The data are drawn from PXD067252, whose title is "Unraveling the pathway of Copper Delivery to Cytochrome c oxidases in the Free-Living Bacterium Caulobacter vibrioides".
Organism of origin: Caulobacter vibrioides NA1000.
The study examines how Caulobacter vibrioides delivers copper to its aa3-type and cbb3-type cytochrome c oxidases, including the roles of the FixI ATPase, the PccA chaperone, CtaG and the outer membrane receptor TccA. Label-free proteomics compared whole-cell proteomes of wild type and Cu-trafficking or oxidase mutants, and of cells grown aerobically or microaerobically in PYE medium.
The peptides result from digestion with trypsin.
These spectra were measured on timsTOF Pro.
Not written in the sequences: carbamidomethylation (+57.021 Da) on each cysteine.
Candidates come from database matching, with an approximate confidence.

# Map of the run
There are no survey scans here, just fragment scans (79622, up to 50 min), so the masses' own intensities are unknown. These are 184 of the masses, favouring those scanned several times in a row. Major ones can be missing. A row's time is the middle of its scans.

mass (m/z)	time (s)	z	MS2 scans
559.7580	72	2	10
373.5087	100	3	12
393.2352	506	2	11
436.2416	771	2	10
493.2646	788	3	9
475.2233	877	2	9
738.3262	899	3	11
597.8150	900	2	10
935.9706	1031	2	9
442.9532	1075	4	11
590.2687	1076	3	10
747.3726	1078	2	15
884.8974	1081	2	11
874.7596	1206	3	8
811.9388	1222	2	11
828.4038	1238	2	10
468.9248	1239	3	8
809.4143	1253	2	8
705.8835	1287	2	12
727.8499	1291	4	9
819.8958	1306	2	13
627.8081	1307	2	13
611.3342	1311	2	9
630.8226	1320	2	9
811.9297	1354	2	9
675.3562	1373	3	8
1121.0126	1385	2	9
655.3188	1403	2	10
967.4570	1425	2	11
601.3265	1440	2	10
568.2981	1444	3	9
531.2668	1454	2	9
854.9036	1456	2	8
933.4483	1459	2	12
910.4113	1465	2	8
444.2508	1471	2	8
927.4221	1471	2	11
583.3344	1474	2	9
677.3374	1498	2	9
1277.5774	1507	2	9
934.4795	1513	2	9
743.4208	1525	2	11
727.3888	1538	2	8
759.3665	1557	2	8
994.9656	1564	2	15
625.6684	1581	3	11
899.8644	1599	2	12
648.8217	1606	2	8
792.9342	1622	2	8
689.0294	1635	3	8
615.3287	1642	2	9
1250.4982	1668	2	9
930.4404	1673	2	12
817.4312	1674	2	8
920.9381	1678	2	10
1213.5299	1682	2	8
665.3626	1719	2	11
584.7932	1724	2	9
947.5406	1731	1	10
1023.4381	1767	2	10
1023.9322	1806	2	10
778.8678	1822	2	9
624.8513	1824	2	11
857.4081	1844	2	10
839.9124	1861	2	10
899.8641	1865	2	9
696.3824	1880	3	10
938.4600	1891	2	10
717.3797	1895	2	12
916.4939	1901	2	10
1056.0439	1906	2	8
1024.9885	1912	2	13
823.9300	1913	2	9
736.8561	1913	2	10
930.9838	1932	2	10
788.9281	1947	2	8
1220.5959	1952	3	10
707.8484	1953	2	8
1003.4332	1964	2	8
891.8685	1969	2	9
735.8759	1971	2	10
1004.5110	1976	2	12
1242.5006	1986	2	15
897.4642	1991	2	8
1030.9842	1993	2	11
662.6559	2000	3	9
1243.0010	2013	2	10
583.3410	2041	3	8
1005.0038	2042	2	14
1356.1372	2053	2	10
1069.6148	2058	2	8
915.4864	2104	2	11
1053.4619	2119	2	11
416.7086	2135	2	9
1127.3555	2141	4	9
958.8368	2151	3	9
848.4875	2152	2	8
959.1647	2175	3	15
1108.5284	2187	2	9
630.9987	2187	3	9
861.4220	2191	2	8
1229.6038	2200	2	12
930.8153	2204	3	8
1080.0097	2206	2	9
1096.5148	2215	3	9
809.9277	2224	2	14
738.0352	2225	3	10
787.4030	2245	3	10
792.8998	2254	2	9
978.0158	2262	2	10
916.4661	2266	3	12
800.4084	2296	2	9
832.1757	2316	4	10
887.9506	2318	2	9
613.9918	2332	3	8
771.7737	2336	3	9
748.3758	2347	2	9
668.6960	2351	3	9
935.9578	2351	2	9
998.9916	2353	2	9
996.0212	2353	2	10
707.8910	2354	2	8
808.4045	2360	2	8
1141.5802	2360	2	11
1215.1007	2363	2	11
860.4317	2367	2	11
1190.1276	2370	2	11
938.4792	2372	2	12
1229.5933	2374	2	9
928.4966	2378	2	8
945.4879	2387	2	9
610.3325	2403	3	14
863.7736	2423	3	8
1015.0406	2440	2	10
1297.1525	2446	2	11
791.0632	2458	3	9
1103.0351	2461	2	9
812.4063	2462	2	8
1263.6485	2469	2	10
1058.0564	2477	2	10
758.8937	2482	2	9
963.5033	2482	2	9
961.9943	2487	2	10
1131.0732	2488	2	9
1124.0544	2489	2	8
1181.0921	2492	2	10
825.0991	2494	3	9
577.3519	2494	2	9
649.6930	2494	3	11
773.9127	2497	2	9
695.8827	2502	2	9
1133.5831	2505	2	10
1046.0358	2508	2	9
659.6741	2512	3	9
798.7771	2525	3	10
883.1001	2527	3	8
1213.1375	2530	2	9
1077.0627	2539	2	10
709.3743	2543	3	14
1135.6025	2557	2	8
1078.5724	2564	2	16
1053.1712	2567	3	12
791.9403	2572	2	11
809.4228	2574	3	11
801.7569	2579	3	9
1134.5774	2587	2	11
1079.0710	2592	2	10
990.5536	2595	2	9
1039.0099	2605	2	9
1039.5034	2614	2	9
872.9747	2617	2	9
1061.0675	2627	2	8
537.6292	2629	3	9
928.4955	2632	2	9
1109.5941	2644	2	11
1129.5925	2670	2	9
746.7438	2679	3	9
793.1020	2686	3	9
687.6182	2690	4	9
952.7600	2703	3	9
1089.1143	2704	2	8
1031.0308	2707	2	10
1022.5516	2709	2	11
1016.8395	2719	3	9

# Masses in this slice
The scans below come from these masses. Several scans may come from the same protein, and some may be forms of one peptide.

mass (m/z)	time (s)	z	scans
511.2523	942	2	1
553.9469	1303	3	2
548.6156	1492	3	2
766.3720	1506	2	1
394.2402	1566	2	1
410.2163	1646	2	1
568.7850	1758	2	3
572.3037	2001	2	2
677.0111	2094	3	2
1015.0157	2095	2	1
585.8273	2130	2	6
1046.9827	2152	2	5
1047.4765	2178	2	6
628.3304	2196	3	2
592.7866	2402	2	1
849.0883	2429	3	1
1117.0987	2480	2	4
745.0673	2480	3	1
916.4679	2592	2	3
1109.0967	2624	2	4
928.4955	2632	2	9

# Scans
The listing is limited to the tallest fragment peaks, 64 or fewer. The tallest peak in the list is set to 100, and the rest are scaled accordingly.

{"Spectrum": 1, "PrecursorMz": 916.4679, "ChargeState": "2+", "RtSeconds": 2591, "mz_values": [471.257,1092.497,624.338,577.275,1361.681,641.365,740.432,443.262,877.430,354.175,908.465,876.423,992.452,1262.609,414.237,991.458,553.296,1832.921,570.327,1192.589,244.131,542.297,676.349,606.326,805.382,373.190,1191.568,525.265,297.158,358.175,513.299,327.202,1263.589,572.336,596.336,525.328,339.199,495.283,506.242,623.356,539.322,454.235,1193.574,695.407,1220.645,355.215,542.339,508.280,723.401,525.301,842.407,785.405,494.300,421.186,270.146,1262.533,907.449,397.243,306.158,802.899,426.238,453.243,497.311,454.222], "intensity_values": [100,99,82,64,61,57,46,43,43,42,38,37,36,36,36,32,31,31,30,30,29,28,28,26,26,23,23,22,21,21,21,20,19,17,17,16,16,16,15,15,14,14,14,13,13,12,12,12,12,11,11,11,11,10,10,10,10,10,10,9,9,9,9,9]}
Call: NLSGVVAVTDAEVAEAMR
Estimated confidence: 99%
Next best: -
Annotated peaks: 306.16: y2; 506.24: y4; 577.28: y5; 676.35: y6; 805.38: y7; 876.42: y8; 991.46: y9; 1092.50: y10; 1191.57: y11; 1262.61: y12; 1361.68: y13; 802.90: y16 2+; 471.26: b5; 570.33: b6; 641.37: b7; 740.43: b8; 297.16: b3-H2O; 354.18: b4-H2O; 453.24: b5-H2O; 454.24: b5-NH3; 553.30: b6-NH3; 623.36: b7-H2O; 624.34: b7-NH3; 723.40: b8-NH3; 443.26: a5; 907.45: precursor-H2O 2+; 244.13: internal SGV; 327.20: internal GVVA

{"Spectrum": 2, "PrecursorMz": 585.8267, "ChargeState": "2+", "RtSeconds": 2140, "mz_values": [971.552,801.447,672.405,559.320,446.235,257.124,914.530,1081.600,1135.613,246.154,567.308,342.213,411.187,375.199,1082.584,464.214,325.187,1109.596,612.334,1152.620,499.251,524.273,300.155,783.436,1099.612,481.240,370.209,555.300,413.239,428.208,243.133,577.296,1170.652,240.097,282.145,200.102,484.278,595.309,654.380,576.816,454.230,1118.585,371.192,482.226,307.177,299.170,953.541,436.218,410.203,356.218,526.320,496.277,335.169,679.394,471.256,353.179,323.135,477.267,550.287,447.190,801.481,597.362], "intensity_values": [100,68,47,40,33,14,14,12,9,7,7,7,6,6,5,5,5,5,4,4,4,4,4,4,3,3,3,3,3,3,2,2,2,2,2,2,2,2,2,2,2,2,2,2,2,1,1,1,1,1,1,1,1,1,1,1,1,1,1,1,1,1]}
Call: AQGLELIAEAR
Estimated confidence: 90%
Next best: -
Annotated peaks: 246.15: y2; 375.20: y3; 446.24: y4; 559.32: y5; 672.41: y6; 801.45: y7; 914.53: y8; 971.55: y9; 1099.61: y10; 200.10: b2; 257.12: b3; 370.21: b4; 499.25: b5; 612.33: b6; 783.44: y7-H2O; 953.54: y9-H2O; 1081.60: y10-H2O; 1082.58: y10-NH3; 240.10: b3-NH3; 353.18: b4-NH3; 481.24: b5-H2O; 482.23: b5-NH3; 595.31: b6-NH3; 342.21: a4; 471.26: a5; 576.82: precursor-H2O 2+; 1170.65: precursor; 243.13: internal LE; 282.15: internal GLE-H2O; 299.17: internal QGL; 300.16: internal GLE; 356.22: internal LEL; 413.24: internal GLEL

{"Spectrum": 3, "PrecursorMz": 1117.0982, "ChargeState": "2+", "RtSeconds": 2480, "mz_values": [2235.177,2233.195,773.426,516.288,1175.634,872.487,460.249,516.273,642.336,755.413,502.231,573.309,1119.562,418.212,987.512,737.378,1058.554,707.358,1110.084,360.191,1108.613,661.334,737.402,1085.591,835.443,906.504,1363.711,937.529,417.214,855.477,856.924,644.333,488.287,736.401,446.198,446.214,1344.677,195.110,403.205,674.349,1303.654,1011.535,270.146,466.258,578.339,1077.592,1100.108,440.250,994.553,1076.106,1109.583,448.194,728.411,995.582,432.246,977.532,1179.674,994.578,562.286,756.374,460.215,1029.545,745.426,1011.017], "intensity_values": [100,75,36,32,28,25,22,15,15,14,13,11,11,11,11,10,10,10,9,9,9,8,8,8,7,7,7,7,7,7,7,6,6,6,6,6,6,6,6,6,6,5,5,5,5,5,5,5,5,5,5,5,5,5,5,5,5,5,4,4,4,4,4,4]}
Call: VIM(+15.99)GVGSIVDAPTAGIYIANGAK
Estimated confidence: 99%
Next best: -
Annotated peaks: 460.25: y5; 736.40: y7; 906.50: y9; 977.53: y10; 1175.63: y12; 1011.02: y21 2+; 360.19: b3; 417.21: b4; 516.29: b5; 573.31: b6; 773.43: b8; 872.49: b9; 987.51: b10; 1058.55: b11; 1344.68: y14-NH3; 642.34: b7-H2O; 755.41: b8-H2O; 994.55: b11-CH4SO; 488.29: a5; 745.43: a8; 270.15: internal APT; 440.25: internal PTAGI

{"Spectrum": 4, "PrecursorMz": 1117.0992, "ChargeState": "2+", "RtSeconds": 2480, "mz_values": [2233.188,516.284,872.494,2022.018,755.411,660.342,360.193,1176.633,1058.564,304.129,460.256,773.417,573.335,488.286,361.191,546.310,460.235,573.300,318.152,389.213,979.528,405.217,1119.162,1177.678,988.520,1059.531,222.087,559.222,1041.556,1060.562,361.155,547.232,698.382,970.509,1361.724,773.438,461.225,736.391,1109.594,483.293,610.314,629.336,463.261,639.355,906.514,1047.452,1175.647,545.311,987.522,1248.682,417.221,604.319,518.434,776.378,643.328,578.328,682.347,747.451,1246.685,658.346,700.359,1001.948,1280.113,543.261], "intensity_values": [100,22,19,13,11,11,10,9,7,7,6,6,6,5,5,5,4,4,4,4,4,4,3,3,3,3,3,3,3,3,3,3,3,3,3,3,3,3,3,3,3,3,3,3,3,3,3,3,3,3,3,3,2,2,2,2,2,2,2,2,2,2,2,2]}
The same precursor as scan 3 and at about the same time. The peaks in common include that scan's b8, b9, b10, b11, y5, y7, y9 and y12.
Call: VIM(+15.99)GVGSIVDAPTAGIYIANGAK
Estimated confidence: 99%
Next best: -
Annotated peaks: 389.21: y4; 460.26: y5; 573.34: y6; 736.39: y7; 906.51: y9; 1175.65: y12; 1246.69: y13; 1361.72: y14; 360.19: b3; 417.22: b4; 516.28: b5; 573.30: b6; 660.34: b7; 773.42: b8; 872.49: b9; 987.52: b10; 1058.56: b11; 1060.56: y11-H2O; 755.41: b8-H2O; 545.31: a6; 2233.19: precursor; 318.15: internal IM(+15.99)G; 361.16: internal M(+15.99)GVG; 405.22: internal AGIY

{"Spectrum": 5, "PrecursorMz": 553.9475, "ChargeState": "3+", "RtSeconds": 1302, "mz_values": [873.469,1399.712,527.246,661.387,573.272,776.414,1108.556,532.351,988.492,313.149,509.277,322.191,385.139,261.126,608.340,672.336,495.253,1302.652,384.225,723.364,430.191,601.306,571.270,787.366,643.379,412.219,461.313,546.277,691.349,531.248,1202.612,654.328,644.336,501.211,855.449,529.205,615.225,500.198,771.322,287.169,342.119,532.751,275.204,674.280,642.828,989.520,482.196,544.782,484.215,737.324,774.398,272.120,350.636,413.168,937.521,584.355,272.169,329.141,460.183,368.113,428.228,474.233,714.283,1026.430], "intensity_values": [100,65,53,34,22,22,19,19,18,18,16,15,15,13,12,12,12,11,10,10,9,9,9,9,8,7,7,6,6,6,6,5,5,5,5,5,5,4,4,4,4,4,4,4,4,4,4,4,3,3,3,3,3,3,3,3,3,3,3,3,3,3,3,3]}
Call: IM(+15.99)PTGGVDPDEASVKK
Estimated confidence: 99%
Next best: -
Annotated peaks: 275.20: y2; 461.31: y4; 532.35: y5; 661.39: y6; 776.41: y7; 873.47: y8; 988.49: y9; 601.31: y12 2+; 1302.65: y13; 1399.71: y14; 261.13: b2; 573.27: b6; 672.34: b7; 787.37: b8; 643.38: y6-H2O; 322.19: y6-H2O 2+; 855.45: y8-H2O; 428.23: y8-H2O 2+; 642.83: y13-H2O 2+; 691.35: y14-H2O 2+; 608.34: b7-CH4SO; 654.33: b7-H2O; 723.36: b8-CH4SO; 313.15: internal PTGG; 412.22: internal PTGGV; 413.17: internal PDEA; 500.20: internal PDEAS; 527.25: internal PTGGVD

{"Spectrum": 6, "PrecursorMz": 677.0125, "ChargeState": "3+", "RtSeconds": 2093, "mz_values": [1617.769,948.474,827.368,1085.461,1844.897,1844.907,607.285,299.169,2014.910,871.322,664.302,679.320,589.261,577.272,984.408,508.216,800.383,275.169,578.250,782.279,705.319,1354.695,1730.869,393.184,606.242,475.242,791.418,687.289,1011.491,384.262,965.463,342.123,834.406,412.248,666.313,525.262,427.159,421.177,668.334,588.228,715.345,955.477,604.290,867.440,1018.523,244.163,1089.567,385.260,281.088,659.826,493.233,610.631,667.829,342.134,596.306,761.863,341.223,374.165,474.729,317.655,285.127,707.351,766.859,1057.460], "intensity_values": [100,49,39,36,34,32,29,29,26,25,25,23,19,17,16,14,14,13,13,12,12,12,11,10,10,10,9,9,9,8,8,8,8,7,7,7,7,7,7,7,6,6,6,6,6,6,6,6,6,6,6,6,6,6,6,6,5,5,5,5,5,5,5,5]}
Call: ALNIPADHSVALYSGNMAGK
Estimated confidence: 99%
Next best: -
Annotated peaks: 275.17: y3; 577.27: y6; 664.30: y7; 827.37: y8; 1011.49: y10; 667.83: y13 2+; 1617.77: y16; 1730.87: y17; 1844.90: y18; 299.17: b3; 412.25: b4; 1018.52: b10; 1089.57: b11; 800.38: y16-H2O 2+; 508.22: internal PADHS; 607.29: internal PADHSV; 668.33: y13 2+ isotope

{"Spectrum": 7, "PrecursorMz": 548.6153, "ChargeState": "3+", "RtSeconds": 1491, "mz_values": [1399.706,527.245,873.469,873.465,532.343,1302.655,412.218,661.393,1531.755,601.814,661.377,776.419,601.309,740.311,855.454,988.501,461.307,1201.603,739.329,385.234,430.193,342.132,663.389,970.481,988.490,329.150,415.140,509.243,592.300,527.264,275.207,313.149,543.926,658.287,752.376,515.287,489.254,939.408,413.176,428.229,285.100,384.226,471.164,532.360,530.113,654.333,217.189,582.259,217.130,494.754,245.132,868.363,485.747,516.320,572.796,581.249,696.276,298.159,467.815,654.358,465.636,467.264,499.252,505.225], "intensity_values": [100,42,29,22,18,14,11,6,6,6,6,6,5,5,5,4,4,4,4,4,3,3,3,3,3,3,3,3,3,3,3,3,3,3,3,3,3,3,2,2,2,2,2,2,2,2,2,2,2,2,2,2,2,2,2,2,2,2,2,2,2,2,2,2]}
Relative to scan 5, the neutral mass is about 16.00 Da lighter. Shared peaks include scan 5's y5, y6, y7, y8, y9, y12 2+, y13 and y14. Moved by the same mass: that scan's b2 to 245.13.
Call: IMPTGGVDPDEASVKK
Estimated confidence: 99%
Next best: -
Annotated peaks: 275.21: y2; 461.31: y4; 532.34: y5; 661.39: y6; 776.42: y7; 873.47: y8; 988.49: y9; 494.75: y9 2+; 572.80: y11 2+; 1201.60: y12; 601.31: y12 2+; 1302.66: y13; 1399.71: y14; 245.13: b2; 855.45: y8-H2O; 428.23: y8-H2O 2+; 970.48: y9-H2O; 485.75: y9-H2O 2+; 592.30: y12-H2O 2+; 313.15: internal PTGG; 342.13: internal PDE; 412.22: internal PTGGV; 527.25: internal PTGGVD; 601.81: y12 2+ isotope

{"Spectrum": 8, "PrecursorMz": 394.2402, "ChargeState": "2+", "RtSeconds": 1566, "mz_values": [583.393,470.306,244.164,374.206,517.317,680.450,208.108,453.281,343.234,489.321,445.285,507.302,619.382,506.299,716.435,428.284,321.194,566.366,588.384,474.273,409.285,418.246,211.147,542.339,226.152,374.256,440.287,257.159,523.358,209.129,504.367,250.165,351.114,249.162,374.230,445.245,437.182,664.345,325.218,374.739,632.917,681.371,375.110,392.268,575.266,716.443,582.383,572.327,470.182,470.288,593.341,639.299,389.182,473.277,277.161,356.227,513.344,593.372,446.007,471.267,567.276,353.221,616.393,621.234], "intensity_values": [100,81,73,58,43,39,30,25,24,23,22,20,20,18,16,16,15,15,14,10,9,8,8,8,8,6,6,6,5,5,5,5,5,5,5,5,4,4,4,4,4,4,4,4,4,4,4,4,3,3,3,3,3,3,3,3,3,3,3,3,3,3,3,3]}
Call: APLYVPK
Estimated confidence: 98%
Next best: -
Annotated peaks: 244.16: y2; 343.23: y3; 506.30: y4; 619.38: y5; 716.44: y6; 445.25: b4

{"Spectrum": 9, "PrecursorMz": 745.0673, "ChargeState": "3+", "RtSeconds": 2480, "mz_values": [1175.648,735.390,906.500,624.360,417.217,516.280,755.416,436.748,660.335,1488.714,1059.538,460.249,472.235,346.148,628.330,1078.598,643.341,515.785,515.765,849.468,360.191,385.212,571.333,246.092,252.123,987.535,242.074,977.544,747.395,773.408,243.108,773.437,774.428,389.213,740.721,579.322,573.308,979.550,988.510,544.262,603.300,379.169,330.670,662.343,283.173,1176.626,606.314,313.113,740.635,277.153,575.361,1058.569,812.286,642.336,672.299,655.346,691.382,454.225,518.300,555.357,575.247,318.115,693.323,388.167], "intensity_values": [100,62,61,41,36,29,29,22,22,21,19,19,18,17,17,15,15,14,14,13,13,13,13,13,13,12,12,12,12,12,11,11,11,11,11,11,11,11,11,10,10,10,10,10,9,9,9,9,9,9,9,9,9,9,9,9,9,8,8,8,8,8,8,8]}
Same neutral mass as scan 3, at another charge and at about the same time. The peaks in common include scan 3's b5, b6, b8, b11, y5, y9, y10 and y12.
Call: VIM(+15.99)GVGSIVDAPTAGIYIANGAK
Estimated confidence: 99%
Next best: -
Annotated peaks: 389.21: y4; 460.25: y5; 849.47: y8; 906.50: y9; 977.54: y10; 1078.60: y11; 1175.65: y12; 360.19: b3; 417.22: b4; 516.28: b5; 573.31: b6; 660.34: b7; 773.41: b8; 987.54: b10; 1058.57: b11; 579.32: y12-H2O 2+; 642.34: b7-H2O; 755.42: b8-H2O; 243.11: internal ANG; 277.15: internal IY

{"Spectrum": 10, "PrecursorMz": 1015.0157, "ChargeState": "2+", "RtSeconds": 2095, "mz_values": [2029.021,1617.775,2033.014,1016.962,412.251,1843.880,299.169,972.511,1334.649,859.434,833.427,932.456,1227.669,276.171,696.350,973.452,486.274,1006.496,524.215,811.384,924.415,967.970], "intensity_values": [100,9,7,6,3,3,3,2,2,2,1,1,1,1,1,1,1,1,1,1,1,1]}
The same neutral mass as scan 6, in a different charge state and at about the same time. The peaks in common include scan 6's b3, b4 and y16.
Call: ALNIPADHSVALYSGNMAGK
Estimated confidence: 60%
Next best: -
Annotated peaks: 1334.65: y13; 1617.78: y16; 299.17: b3; 412.25: b4; 1006.50: precursor-NH3 2+; 2029.02: precursor

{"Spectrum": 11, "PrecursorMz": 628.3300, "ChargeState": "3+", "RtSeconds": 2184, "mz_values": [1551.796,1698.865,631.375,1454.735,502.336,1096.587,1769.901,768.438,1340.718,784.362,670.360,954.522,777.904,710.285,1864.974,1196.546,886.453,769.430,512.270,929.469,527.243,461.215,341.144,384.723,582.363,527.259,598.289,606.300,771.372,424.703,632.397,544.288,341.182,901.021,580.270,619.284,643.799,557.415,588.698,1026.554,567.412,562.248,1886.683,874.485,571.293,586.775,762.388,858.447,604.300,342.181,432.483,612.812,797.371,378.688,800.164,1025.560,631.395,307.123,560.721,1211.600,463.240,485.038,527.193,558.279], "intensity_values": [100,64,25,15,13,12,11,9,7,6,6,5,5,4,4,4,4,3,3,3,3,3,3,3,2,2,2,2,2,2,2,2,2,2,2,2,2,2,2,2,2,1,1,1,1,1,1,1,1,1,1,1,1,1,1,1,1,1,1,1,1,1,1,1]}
Call: LAFPDKDAAWHETILR
Estimated confidence: 99%
Next best: -
Annotated peaks: 502.34: y4; 631.38: y5; 768.44: y6; 384.72: y6 2+; 954.52: y7; 1025.56: y8; 1096.59: y9; 1211.60: y10; 606.30: y10 2+; 670.36: y11 2+; 1454.74: y12; 1551.80: y13; 1698.87: y14; 1769.90: y15; 858.45: b8; 929.47: b9; 558.28: b10 2+; 341.18: internal PDK

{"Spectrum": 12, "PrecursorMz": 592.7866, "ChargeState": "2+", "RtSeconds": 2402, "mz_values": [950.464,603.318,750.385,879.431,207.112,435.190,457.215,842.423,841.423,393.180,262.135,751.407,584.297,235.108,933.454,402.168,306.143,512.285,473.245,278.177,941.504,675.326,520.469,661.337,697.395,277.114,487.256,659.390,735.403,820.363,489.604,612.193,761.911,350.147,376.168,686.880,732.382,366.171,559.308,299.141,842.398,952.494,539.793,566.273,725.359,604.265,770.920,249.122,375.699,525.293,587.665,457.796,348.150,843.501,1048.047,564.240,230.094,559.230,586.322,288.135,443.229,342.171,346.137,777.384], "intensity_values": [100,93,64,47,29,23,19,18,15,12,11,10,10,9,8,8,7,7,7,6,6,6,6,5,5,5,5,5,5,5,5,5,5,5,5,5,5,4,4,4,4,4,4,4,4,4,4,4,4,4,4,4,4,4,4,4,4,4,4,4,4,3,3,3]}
Call: SFAEFPLMDK
Estimated confidence: 99%
Next best: -
Annotated peaks: 262.14: y2; 393.18: y3; 603.32: y5; 750.39: y6; 375.70: y6 2+; 879.43: y7; 950.46: y8; 235.11: b2; 306.14: b3; 435.19: b4; 732.38: y6-H2O; 288.14: b3-H2O; 564.24: b5-H2O; 207.11: a2; 457.22: internal PLMD; 487.26: internal EFPL

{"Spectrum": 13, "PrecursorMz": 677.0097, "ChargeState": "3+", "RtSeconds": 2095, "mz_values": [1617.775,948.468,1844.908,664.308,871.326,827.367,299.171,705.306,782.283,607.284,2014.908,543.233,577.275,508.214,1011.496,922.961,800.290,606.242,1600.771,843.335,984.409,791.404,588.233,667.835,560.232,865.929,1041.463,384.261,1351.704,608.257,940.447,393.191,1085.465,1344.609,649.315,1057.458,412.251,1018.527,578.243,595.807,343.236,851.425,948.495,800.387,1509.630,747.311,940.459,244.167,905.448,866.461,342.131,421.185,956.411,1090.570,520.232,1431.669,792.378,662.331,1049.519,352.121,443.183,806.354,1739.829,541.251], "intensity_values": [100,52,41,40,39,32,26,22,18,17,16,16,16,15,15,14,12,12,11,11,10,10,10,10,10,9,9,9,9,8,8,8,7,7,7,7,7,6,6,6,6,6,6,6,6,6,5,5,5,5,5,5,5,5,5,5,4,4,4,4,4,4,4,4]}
The same precursor as scan 6 and at about the same time. The peaks in common include that scan's b10, y6, y7, y8, y10, y13 2+, y16 and y18.
Call: ALNIPADHSVALYSGNMAGK
Estimated confidence: 90%
Next best: -
Annotated peaks: 577.28: y6; 664.31: y7; 827.37: y8; 940.46: y9; 1011.50: y10; 667.84: y13 2+; 1617.78: y16; 865.93: y17 2+; 1844.91: y18; 922.96: y18 2+; 299.17: b3; 412.25: b4; 1018.53: b10; 1431.67: y14-H2O; 1600.77: y16-NH3; 800.39: y16-H2O 2+; 384.26: a4; 421.19: internal PADH; 508.21: internal PADHS; 607.28: internal PADHSV

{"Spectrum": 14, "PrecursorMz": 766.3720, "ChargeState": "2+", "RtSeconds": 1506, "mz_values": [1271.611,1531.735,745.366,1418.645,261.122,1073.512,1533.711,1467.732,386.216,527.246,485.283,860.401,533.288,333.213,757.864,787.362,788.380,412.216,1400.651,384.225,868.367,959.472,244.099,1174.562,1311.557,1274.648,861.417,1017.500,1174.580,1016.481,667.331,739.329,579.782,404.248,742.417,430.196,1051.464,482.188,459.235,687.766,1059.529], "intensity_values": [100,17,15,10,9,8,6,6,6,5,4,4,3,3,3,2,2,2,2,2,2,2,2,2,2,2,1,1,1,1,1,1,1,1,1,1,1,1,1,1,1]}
Compared with scan 5, the neutral mass is about 128.09 Da lighter. The peaks in common include that scan's b2 and b8. Moved by the same mass: scan 5's y4 to 333.21 (y3 here), y5 to 404.25 (y4 here), y6 to 533.29 (y5 here), y8 to 745.37 (y7 here), y9 to 860.40 (y8 here).
Call: IM(+15.99)PTGGVDPDEASVK
Estimated confidence: 99%
Next best: -
Annotated peaks: 333.21: y3; 404.25: y4; 533.29: y5; 745.37: y7; 860.40: y8; 959.47: y9; 1016.48: y10; 1073.51: y11; 1174.56: y12; 1271.61: y13; 1418.65: y14; 261.12: b2; 459.24: b4; 787.36: b8; 1400.65: y14-H2O; 757.86: precursor-NH3 2+; 1531.74: precursor; 412.22: internal PTGGV; 527.25: internal PTGGVD

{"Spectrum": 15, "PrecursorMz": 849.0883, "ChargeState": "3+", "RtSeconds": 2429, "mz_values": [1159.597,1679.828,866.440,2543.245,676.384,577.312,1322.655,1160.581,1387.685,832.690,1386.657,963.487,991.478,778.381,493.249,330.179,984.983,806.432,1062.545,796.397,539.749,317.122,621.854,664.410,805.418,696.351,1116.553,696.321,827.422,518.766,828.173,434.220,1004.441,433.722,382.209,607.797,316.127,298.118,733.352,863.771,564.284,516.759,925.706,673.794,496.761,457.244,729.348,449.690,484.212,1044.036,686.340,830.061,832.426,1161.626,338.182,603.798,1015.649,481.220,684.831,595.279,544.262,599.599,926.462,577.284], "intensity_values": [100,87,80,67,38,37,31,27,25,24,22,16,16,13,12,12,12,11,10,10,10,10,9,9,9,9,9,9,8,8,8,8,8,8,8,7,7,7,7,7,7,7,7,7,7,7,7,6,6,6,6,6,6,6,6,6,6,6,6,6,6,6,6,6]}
Call: GHDVSVVTAPPYYPAWEVPAAYR
Estimated confidence: 99%
Next best: -
Annotated peaks: 338.18: y2; 577.31: y5; 676.38: y6; 805.42: y7; 1062.55: y9; 1159.60: y10; 1322.66: y11; 1679.83: y14; 926.46: y16 2+; 595.28: b6; 866.44: b9; 433.72: b9 2+; 963.49: b10; 1386.66: b13; 984.98: b18 2+; 330.18: y6-NH3 2+; 577.28: b6-H2O; 684.83: b13-H2O 2+; 733.35: b14-H2O 2+; 434.22: b9 2+ isotope

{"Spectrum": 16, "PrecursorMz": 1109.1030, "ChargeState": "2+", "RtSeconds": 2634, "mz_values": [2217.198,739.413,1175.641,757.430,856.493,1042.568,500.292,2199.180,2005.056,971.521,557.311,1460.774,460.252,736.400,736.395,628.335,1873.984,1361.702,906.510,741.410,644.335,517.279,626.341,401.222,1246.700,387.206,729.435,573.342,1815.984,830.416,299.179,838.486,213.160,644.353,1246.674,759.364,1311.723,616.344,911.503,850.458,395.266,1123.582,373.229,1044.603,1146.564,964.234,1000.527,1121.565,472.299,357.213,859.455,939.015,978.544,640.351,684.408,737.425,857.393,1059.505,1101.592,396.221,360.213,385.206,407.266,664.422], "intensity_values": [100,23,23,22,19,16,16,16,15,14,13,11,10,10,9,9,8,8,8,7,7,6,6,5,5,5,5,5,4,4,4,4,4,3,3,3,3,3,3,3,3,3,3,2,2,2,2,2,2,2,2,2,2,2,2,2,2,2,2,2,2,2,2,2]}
Compared with scan 9, this peptide measures about 15.99 Da lighter. Shared peaks include scan 9's y5, y9 and y12. Shifted by that mass: that scan's b4 to 401.22, b5 to 500.29, b6 to 557.31, b7 to 644.34, b8 to 757.43.
Call: VIMGVGSIVDAPTAGIYIANGAK
Estimated confidence: 99%
Next best: -
Annotated peaks: 460.25: y5; 573.34: y6; 736.40: y7; 906.51: y9; 1175.64: y12; 1246.67: y13; 1361.70: y14; 1460.77: y15; 859.46: y18 2+; 1873.98: y20; 2005.06: y21; 213.16: b2; 401.22: b4; 500.29: b5; 557.31: b6; 644.34: b7; 757.43: b8; 856.49: b9; 971.52: b10; 1042.57: b11; 1311.72: b14; 850.46: y18-H2O 2+; 626.34: b7-H2O; 739.41: b8-H2O; 838.49: b9-H2O; 373.23: a4; 472.30: a5; 729.44: a8; 2217.20: precursor; 357.21: internal VGSI

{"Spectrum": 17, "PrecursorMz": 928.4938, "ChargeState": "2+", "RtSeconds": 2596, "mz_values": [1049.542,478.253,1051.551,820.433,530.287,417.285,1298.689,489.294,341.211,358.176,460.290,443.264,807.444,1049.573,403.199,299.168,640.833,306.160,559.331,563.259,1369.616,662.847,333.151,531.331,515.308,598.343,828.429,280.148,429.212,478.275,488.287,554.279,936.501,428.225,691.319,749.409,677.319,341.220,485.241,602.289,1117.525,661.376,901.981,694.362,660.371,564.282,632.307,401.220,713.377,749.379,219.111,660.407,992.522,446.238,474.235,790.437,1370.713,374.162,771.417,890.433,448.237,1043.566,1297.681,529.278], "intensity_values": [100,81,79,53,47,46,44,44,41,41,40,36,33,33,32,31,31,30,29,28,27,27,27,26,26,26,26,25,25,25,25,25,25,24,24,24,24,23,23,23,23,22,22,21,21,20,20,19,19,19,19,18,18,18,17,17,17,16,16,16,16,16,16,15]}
Call: LLNFATFGATAATVTETK
Estimated confidence: 99%
Next best: -
Annotated peaks: 478.25: y4; 749.41: y7; 820.43: y8; 992.52: y10; 1049.54: y11; 1297.68: y13; 341.22: b3; 488.29: b4; 559.33: b5; 660.37: b6; 807.44: b7; 640.83: y13-NH3 2+; 749.38: y15-H2O 2+; 531.33: a5

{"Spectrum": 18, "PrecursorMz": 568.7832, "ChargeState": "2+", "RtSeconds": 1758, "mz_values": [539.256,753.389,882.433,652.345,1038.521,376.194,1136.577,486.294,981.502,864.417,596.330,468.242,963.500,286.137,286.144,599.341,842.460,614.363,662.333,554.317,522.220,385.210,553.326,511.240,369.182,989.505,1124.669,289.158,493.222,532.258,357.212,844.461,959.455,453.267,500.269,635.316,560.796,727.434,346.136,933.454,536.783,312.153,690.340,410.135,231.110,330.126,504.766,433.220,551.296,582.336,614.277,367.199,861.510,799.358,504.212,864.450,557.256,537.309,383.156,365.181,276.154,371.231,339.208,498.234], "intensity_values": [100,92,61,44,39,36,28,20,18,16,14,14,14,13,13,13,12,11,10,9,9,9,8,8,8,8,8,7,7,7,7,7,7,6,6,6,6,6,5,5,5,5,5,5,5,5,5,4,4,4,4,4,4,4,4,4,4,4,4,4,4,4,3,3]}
Call: FM(+15.99)DLQPIEK
Estimated confidence: 90%
Next best: -
Annotated peaks: 276.15: y2; 486.29: y4; 614.36: y5; 727.43: y6; 842.46: y7; 989.51: y8; 410.14: b3; 371.23: y3-H2O; 596.33: y5-H2O; 536.78: precursor-CH4SO 2+
Looks chimeric with: VGVETLYSGGR, charge 2, m/z 569.30; its peaks: 376.19: y4; 385.21: b4; 539.26: y5; 599.34: b6; 652.35: y6; 753.39: y7; 882.43: y8; 981.50: y9; 1038.52: y10

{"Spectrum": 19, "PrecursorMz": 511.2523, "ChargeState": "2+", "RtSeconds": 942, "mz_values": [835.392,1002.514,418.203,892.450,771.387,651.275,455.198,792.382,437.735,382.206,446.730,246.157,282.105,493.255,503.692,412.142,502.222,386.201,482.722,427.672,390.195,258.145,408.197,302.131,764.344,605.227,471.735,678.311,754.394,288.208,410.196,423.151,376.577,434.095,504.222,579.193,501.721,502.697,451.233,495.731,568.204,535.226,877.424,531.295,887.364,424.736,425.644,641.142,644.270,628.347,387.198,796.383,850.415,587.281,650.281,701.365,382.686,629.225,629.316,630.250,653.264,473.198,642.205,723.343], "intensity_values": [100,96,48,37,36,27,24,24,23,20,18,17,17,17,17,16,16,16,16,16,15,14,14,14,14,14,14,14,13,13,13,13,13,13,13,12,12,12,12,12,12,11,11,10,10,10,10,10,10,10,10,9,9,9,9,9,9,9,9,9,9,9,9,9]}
Call: SVALM(+15.99)NDQK
Estimated confidence: 90%
Next best: -
Annotated peaks: 390.20: y3; 651.28: y5; 382.69: y6 2+; 835.39: y7; 418.20: y7 2+; 258.15: b3; 587.28: y5-CH4SO; 386.20: y7-CH4SO 2+

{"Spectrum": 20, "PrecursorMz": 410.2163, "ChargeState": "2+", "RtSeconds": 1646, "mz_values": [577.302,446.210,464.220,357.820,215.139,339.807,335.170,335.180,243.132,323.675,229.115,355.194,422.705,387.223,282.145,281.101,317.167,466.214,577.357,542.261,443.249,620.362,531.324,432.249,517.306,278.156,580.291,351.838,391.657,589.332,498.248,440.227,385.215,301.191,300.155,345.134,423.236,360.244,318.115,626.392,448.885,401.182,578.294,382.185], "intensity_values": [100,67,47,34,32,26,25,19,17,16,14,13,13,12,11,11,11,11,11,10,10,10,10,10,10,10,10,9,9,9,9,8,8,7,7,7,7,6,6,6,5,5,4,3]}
Call: ELLEGMK
Estimated confidence: 99%
Next best: -
Annotated peaks: 278.16: y2; 335.17: y3; 464.22: y4; 577.30: y5; 243.13: b2; 317.17: y3-H2O; 446.21: y4-H2O; 215.14: a2; 282.15: internal LEG-H2O; 300.16: internal LEG; 318.12: internal EGM

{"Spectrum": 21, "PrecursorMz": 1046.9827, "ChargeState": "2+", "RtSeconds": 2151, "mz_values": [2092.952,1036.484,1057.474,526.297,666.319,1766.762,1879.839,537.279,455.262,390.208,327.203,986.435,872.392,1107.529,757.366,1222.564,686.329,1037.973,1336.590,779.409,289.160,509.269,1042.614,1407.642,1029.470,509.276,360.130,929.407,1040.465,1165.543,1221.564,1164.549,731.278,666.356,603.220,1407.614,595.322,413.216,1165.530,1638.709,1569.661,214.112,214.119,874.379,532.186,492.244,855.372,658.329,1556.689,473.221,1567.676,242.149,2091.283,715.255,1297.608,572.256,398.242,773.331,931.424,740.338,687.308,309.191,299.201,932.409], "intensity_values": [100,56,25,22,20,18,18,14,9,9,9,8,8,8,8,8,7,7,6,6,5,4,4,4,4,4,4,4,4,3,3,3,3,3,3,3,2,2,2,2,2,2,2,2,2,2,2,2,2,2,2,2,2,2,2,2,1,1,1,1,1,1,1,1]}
Call: NVIQACADGGAPCIEFTNR
Estimated confidence: 99%
Next best: -
Annotated peaks: 289.16: y2; 390.21: y3; 537.28: y4; 666.32: y5; 779.41: y6; 1036.48: y8; 1107.53: y9; 1164.55: y10; 1221.56: y11; 1336.59: y12; 1407.64: y13; 1567.68: y14; 1638.71: y15; 1766.76: y16; 1879.84: y17; 214.12: b2; 327.20: b3; 455.26: b4; 526.30: b5; 686.33: b6; 757.37: b7; 872.39: b8; 929.41: b9; 986.44: b10; 1057.47: b11; 1556.69: b15; 931.42: y17-H2O 2+; 309.19: b3-H2O; 509.27: b5-NH3; 740.34: b7-NH3; 855.37: b8-NH3; 658.33: a6; 1037.97: precursor-H2O 2+; 2092.95: precursor; 242.15: internal IQ; 473.22: internal IQAC; 1165.54: y10 isotope

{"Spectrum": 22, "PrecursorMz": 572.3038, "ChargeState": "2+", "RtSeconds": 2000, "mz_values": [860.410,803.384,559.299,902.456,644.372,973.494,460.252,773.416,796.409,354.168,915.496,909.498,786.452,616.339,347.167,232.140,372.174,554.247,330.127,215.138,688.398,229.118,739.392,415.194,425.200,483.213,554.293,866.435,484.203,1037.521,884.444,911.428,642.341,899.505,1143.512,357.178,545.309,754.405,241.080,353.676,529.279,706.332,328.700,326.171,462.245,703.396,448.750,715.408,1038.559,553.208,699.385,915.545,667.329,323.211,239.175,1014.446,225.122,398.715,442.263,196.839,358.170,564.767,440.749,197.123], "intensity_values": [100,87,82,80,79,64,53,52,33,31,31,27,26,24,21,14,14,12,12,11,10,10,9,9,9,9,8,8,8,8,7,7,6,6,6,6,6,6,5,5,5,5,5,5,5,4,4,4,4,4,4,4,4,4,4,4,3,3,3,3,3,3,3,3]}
Call: AVLGPM(+15.99)PWTR
Estimated confidence: 99%
Next best: -
Annotated peaks: 462.25: y3; 559.30: y4; 706.33: y5; 803.38: y6; 860.41: y7; 973.49: y8; 642.34: y5-CH4SO; 739.39: y6-CH4SO; 796.41: y7-CH4SO; 909.50: y8-CH4SO; 323.21: b4-H2O
Looks chimeric with: EIEEALLDGR, charge 2, m/z 572.80; its peaks: 232.14: y2; 347.17: y3; 372.17: b3; 460.25: y4; 644.37: y6; 773.42: y7; 902.46: y8

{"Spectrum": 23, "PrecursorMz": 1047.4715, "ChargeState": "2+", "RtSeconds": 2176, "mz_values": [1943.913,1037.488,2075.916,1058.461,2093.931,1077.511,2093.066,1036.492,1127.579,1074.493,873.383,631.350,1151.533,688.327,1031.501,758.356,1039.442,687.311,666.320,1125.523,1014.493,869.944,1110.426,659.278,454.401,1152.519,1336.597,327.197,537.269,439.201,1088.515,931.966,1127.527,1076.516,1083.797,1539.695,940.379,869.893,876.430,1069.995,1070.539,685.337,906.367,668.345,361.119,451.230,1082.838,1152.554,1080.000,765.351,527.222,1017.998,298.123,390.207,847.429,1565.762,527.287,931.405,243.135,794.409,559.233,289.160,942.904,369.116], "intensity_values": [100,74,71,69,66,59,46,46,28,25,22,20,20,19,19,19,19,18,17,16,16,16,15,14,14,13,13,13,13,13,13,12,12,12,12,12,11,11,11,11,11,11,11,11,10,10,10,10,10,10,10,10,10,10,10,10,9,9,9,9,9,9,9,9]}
Relative to scan 21, the neutral mass is about 0.98 Da heavier. The peaks in common include that scan's b3, y2, y3, y4, y5, y8 and y12. Shifted by that mass: that scan's b5 to 527.29, b6 to 687.31, b7 to 758.36, b8 to 873.38, b11 to 1058.46.
Call: NVIQ(+0.98)ACADGGAPCIEFTNR
Estimated confidence: 65%
Next best: N(+0.98)VIQACADGGAPCIEFTNR - 30%
Localization is not certain.
Annotated peaks, taking the likeliest candidate: 289.16: y2; 390.21: y3; 537.27: y4; 666.32: y5; 1036.49: y8; 1336.60: y12; 327.20: b3; 527.29: b5; 687.31: b6; 758.36: b7; 873.38: b8; 1058.46: b11; 2093.93: precursor; 361.12: internal Q(+0.98)AC

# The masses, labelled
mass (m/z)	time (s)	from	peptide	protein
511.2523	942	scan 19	SVALM(+15.99)NDQK	Lipid A biosynthesis lauroyl acyltransferase (A0A0H3C8T4)
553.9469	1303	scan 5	IM(+15.99)PTGGVDPDEASVKK	4-hydroxy-2-oxoglutarate aldolase/2-dehydro-3-deoxyphosphogluconate aldolase (A0A0H3C6Y5)
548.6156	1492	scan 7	IMPTGGVDPDEASVKK	4-hydroxy-2-oxoglutarate aldolase/2-dehydro-3-deoxyphosphogluconate aldolase (A0A0H3C6Y5)
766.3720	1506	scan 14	IM(+15.99)PTGGVDPDEASVK	4-hydroxy-2-oxoglutarate aldolase/2-dehydro-3-deoxyphosphogluconate aldolase (A0A0H3C6Y5)
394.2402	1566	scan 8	APLYVPK	GT1/WbuB-like N-acetyl-L-fucosamine transferase (A0A0H3IZA3)
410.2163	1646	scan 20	ELLEGMK	Lipid A biosynthesis lauroyl acyltransferase (A0A0H3C8T4)
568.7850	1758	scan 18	FM(+15.99)DLQPIEK	GT1/WbuB-like N-acetyl-L-fucosamine transferase (A0A0H3IZA3)
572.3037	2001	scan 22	AVLGPM(+15.99)PWTR	4-hydroxy-2-oxoglutarate aldolase/2-dehydro-3-deoxyphosphogluconate aldolase (A0A0H3C6Y5)
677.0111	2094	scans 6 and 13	ALNIPADHSVALYSGNMAGK	GT1/WbuB-like N-acetyl-L-fucosamine transferase (A0A0H3IZA3)
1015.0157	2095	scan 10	ALNIPADHSVALYSGNMAGK (uncertain)	GT1/WbuB-like N-acetyl-L-fucosamine transferase (A0A0H3IZA3), if the peptide is right
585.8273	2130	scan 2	AQGLELIAEAR	Vitamin B12 receptor (A0A0H3C7I0)
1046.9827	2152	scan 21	NVIQACADGGAPCIEFTNR	4-hydroxy-2-oxoglutarate aldolase/2-dehydro-3-deoxyphosphogluconate aldolase (A0A0H3C6Y5)
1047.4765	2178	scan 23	NVIQ(+0.98)ACADGGAPCIEFTNR (site uncertain)	4-hydroxy-2-oxoglutarate aldolase/2-dehydro-3-deoxyphosphogluconate aldolase (A0A0H3C6Y5)
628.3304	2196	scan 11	LAFPDKDAAWHETILR	Lipid A biosynthesis lauroyl acyltransferase (A0A0H3C8T4)
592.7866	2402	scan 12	SFAEFPLMDK	Lipid A biosynthesis lauroyl acyltransferase (A0A0H3C8T4)
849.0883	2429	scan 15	GHDVSVVTAPPYYPAWEVPAAYR	GT1/WbuB-like N-acetyl-L-fucosamine transferase (A0A0H3IZA3)
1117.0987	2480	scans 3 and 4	VIM(+15.99)GVGSIVDAPTAGIYIANGAK	4-hydroxy-2-oxoglutarate aldolase/2-dehydro-3-deoxyphosphogluconate aldolase (A0A0H3C6Y5)
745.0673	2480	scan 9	VIM(+15.99)GVGSIVDAPTAGIYIANGAK	4-hydroxy-2-oxoglutarate aldolase/2-dehydro-3-deoxyphosphogluconate aldolase (A0A0H3C6Y5)
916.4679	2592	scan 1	NLSGVVAVTDAEVAEAMR	Threo-3-hydroxyaspartate ammonia-lyase (A0A0H3CCI7)
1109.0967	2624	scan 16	VIMGVGSIVDAPTAGIYIANGAK	4-hydroxy-2-oxoglutarate aldolase/2-dehydro-3-deoxyphosphogluconate aldolase (A0A0H3C6Y5)
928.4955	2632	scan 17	LLNFATFGATAATVTETK	DUF1800 domain-containing protein (A0A0H3CAT6)

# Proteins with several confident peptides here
- Scans 3, 4, 5, 7, 9, 14, 16, 21, 22 and 23: 5 peptides of 4-hydroxy-2-oxoglutarate aldolase/2-dehydro-3-deoxyphosphogluconate aldolase (CCNA_01562, A0A0H3C6Y5). These scans cover residues 31-49, 71-93 and 152-177 of its 224 residues.
- Scans 6, 8, 13, 15 and 18: 4 peptides of GT1/WbuB-like N-acetyl-L-fucosamine transferase (CCNA_03998, A0A0H3IZA3). These scans cover residues 46-68, 84-90, 235-254 and 300-308 of its 422 residues. Scan 10 may belong here too.
- Scans 11, 12, 19 and 20: 4 peptides of Lipid A biosynthesis lauroyl acyltransferase (CCNA_02333, A0A0H3C8T4). These scans cover residues 63-78, 87-96, 184-190 and 194-202 of its 314 residues.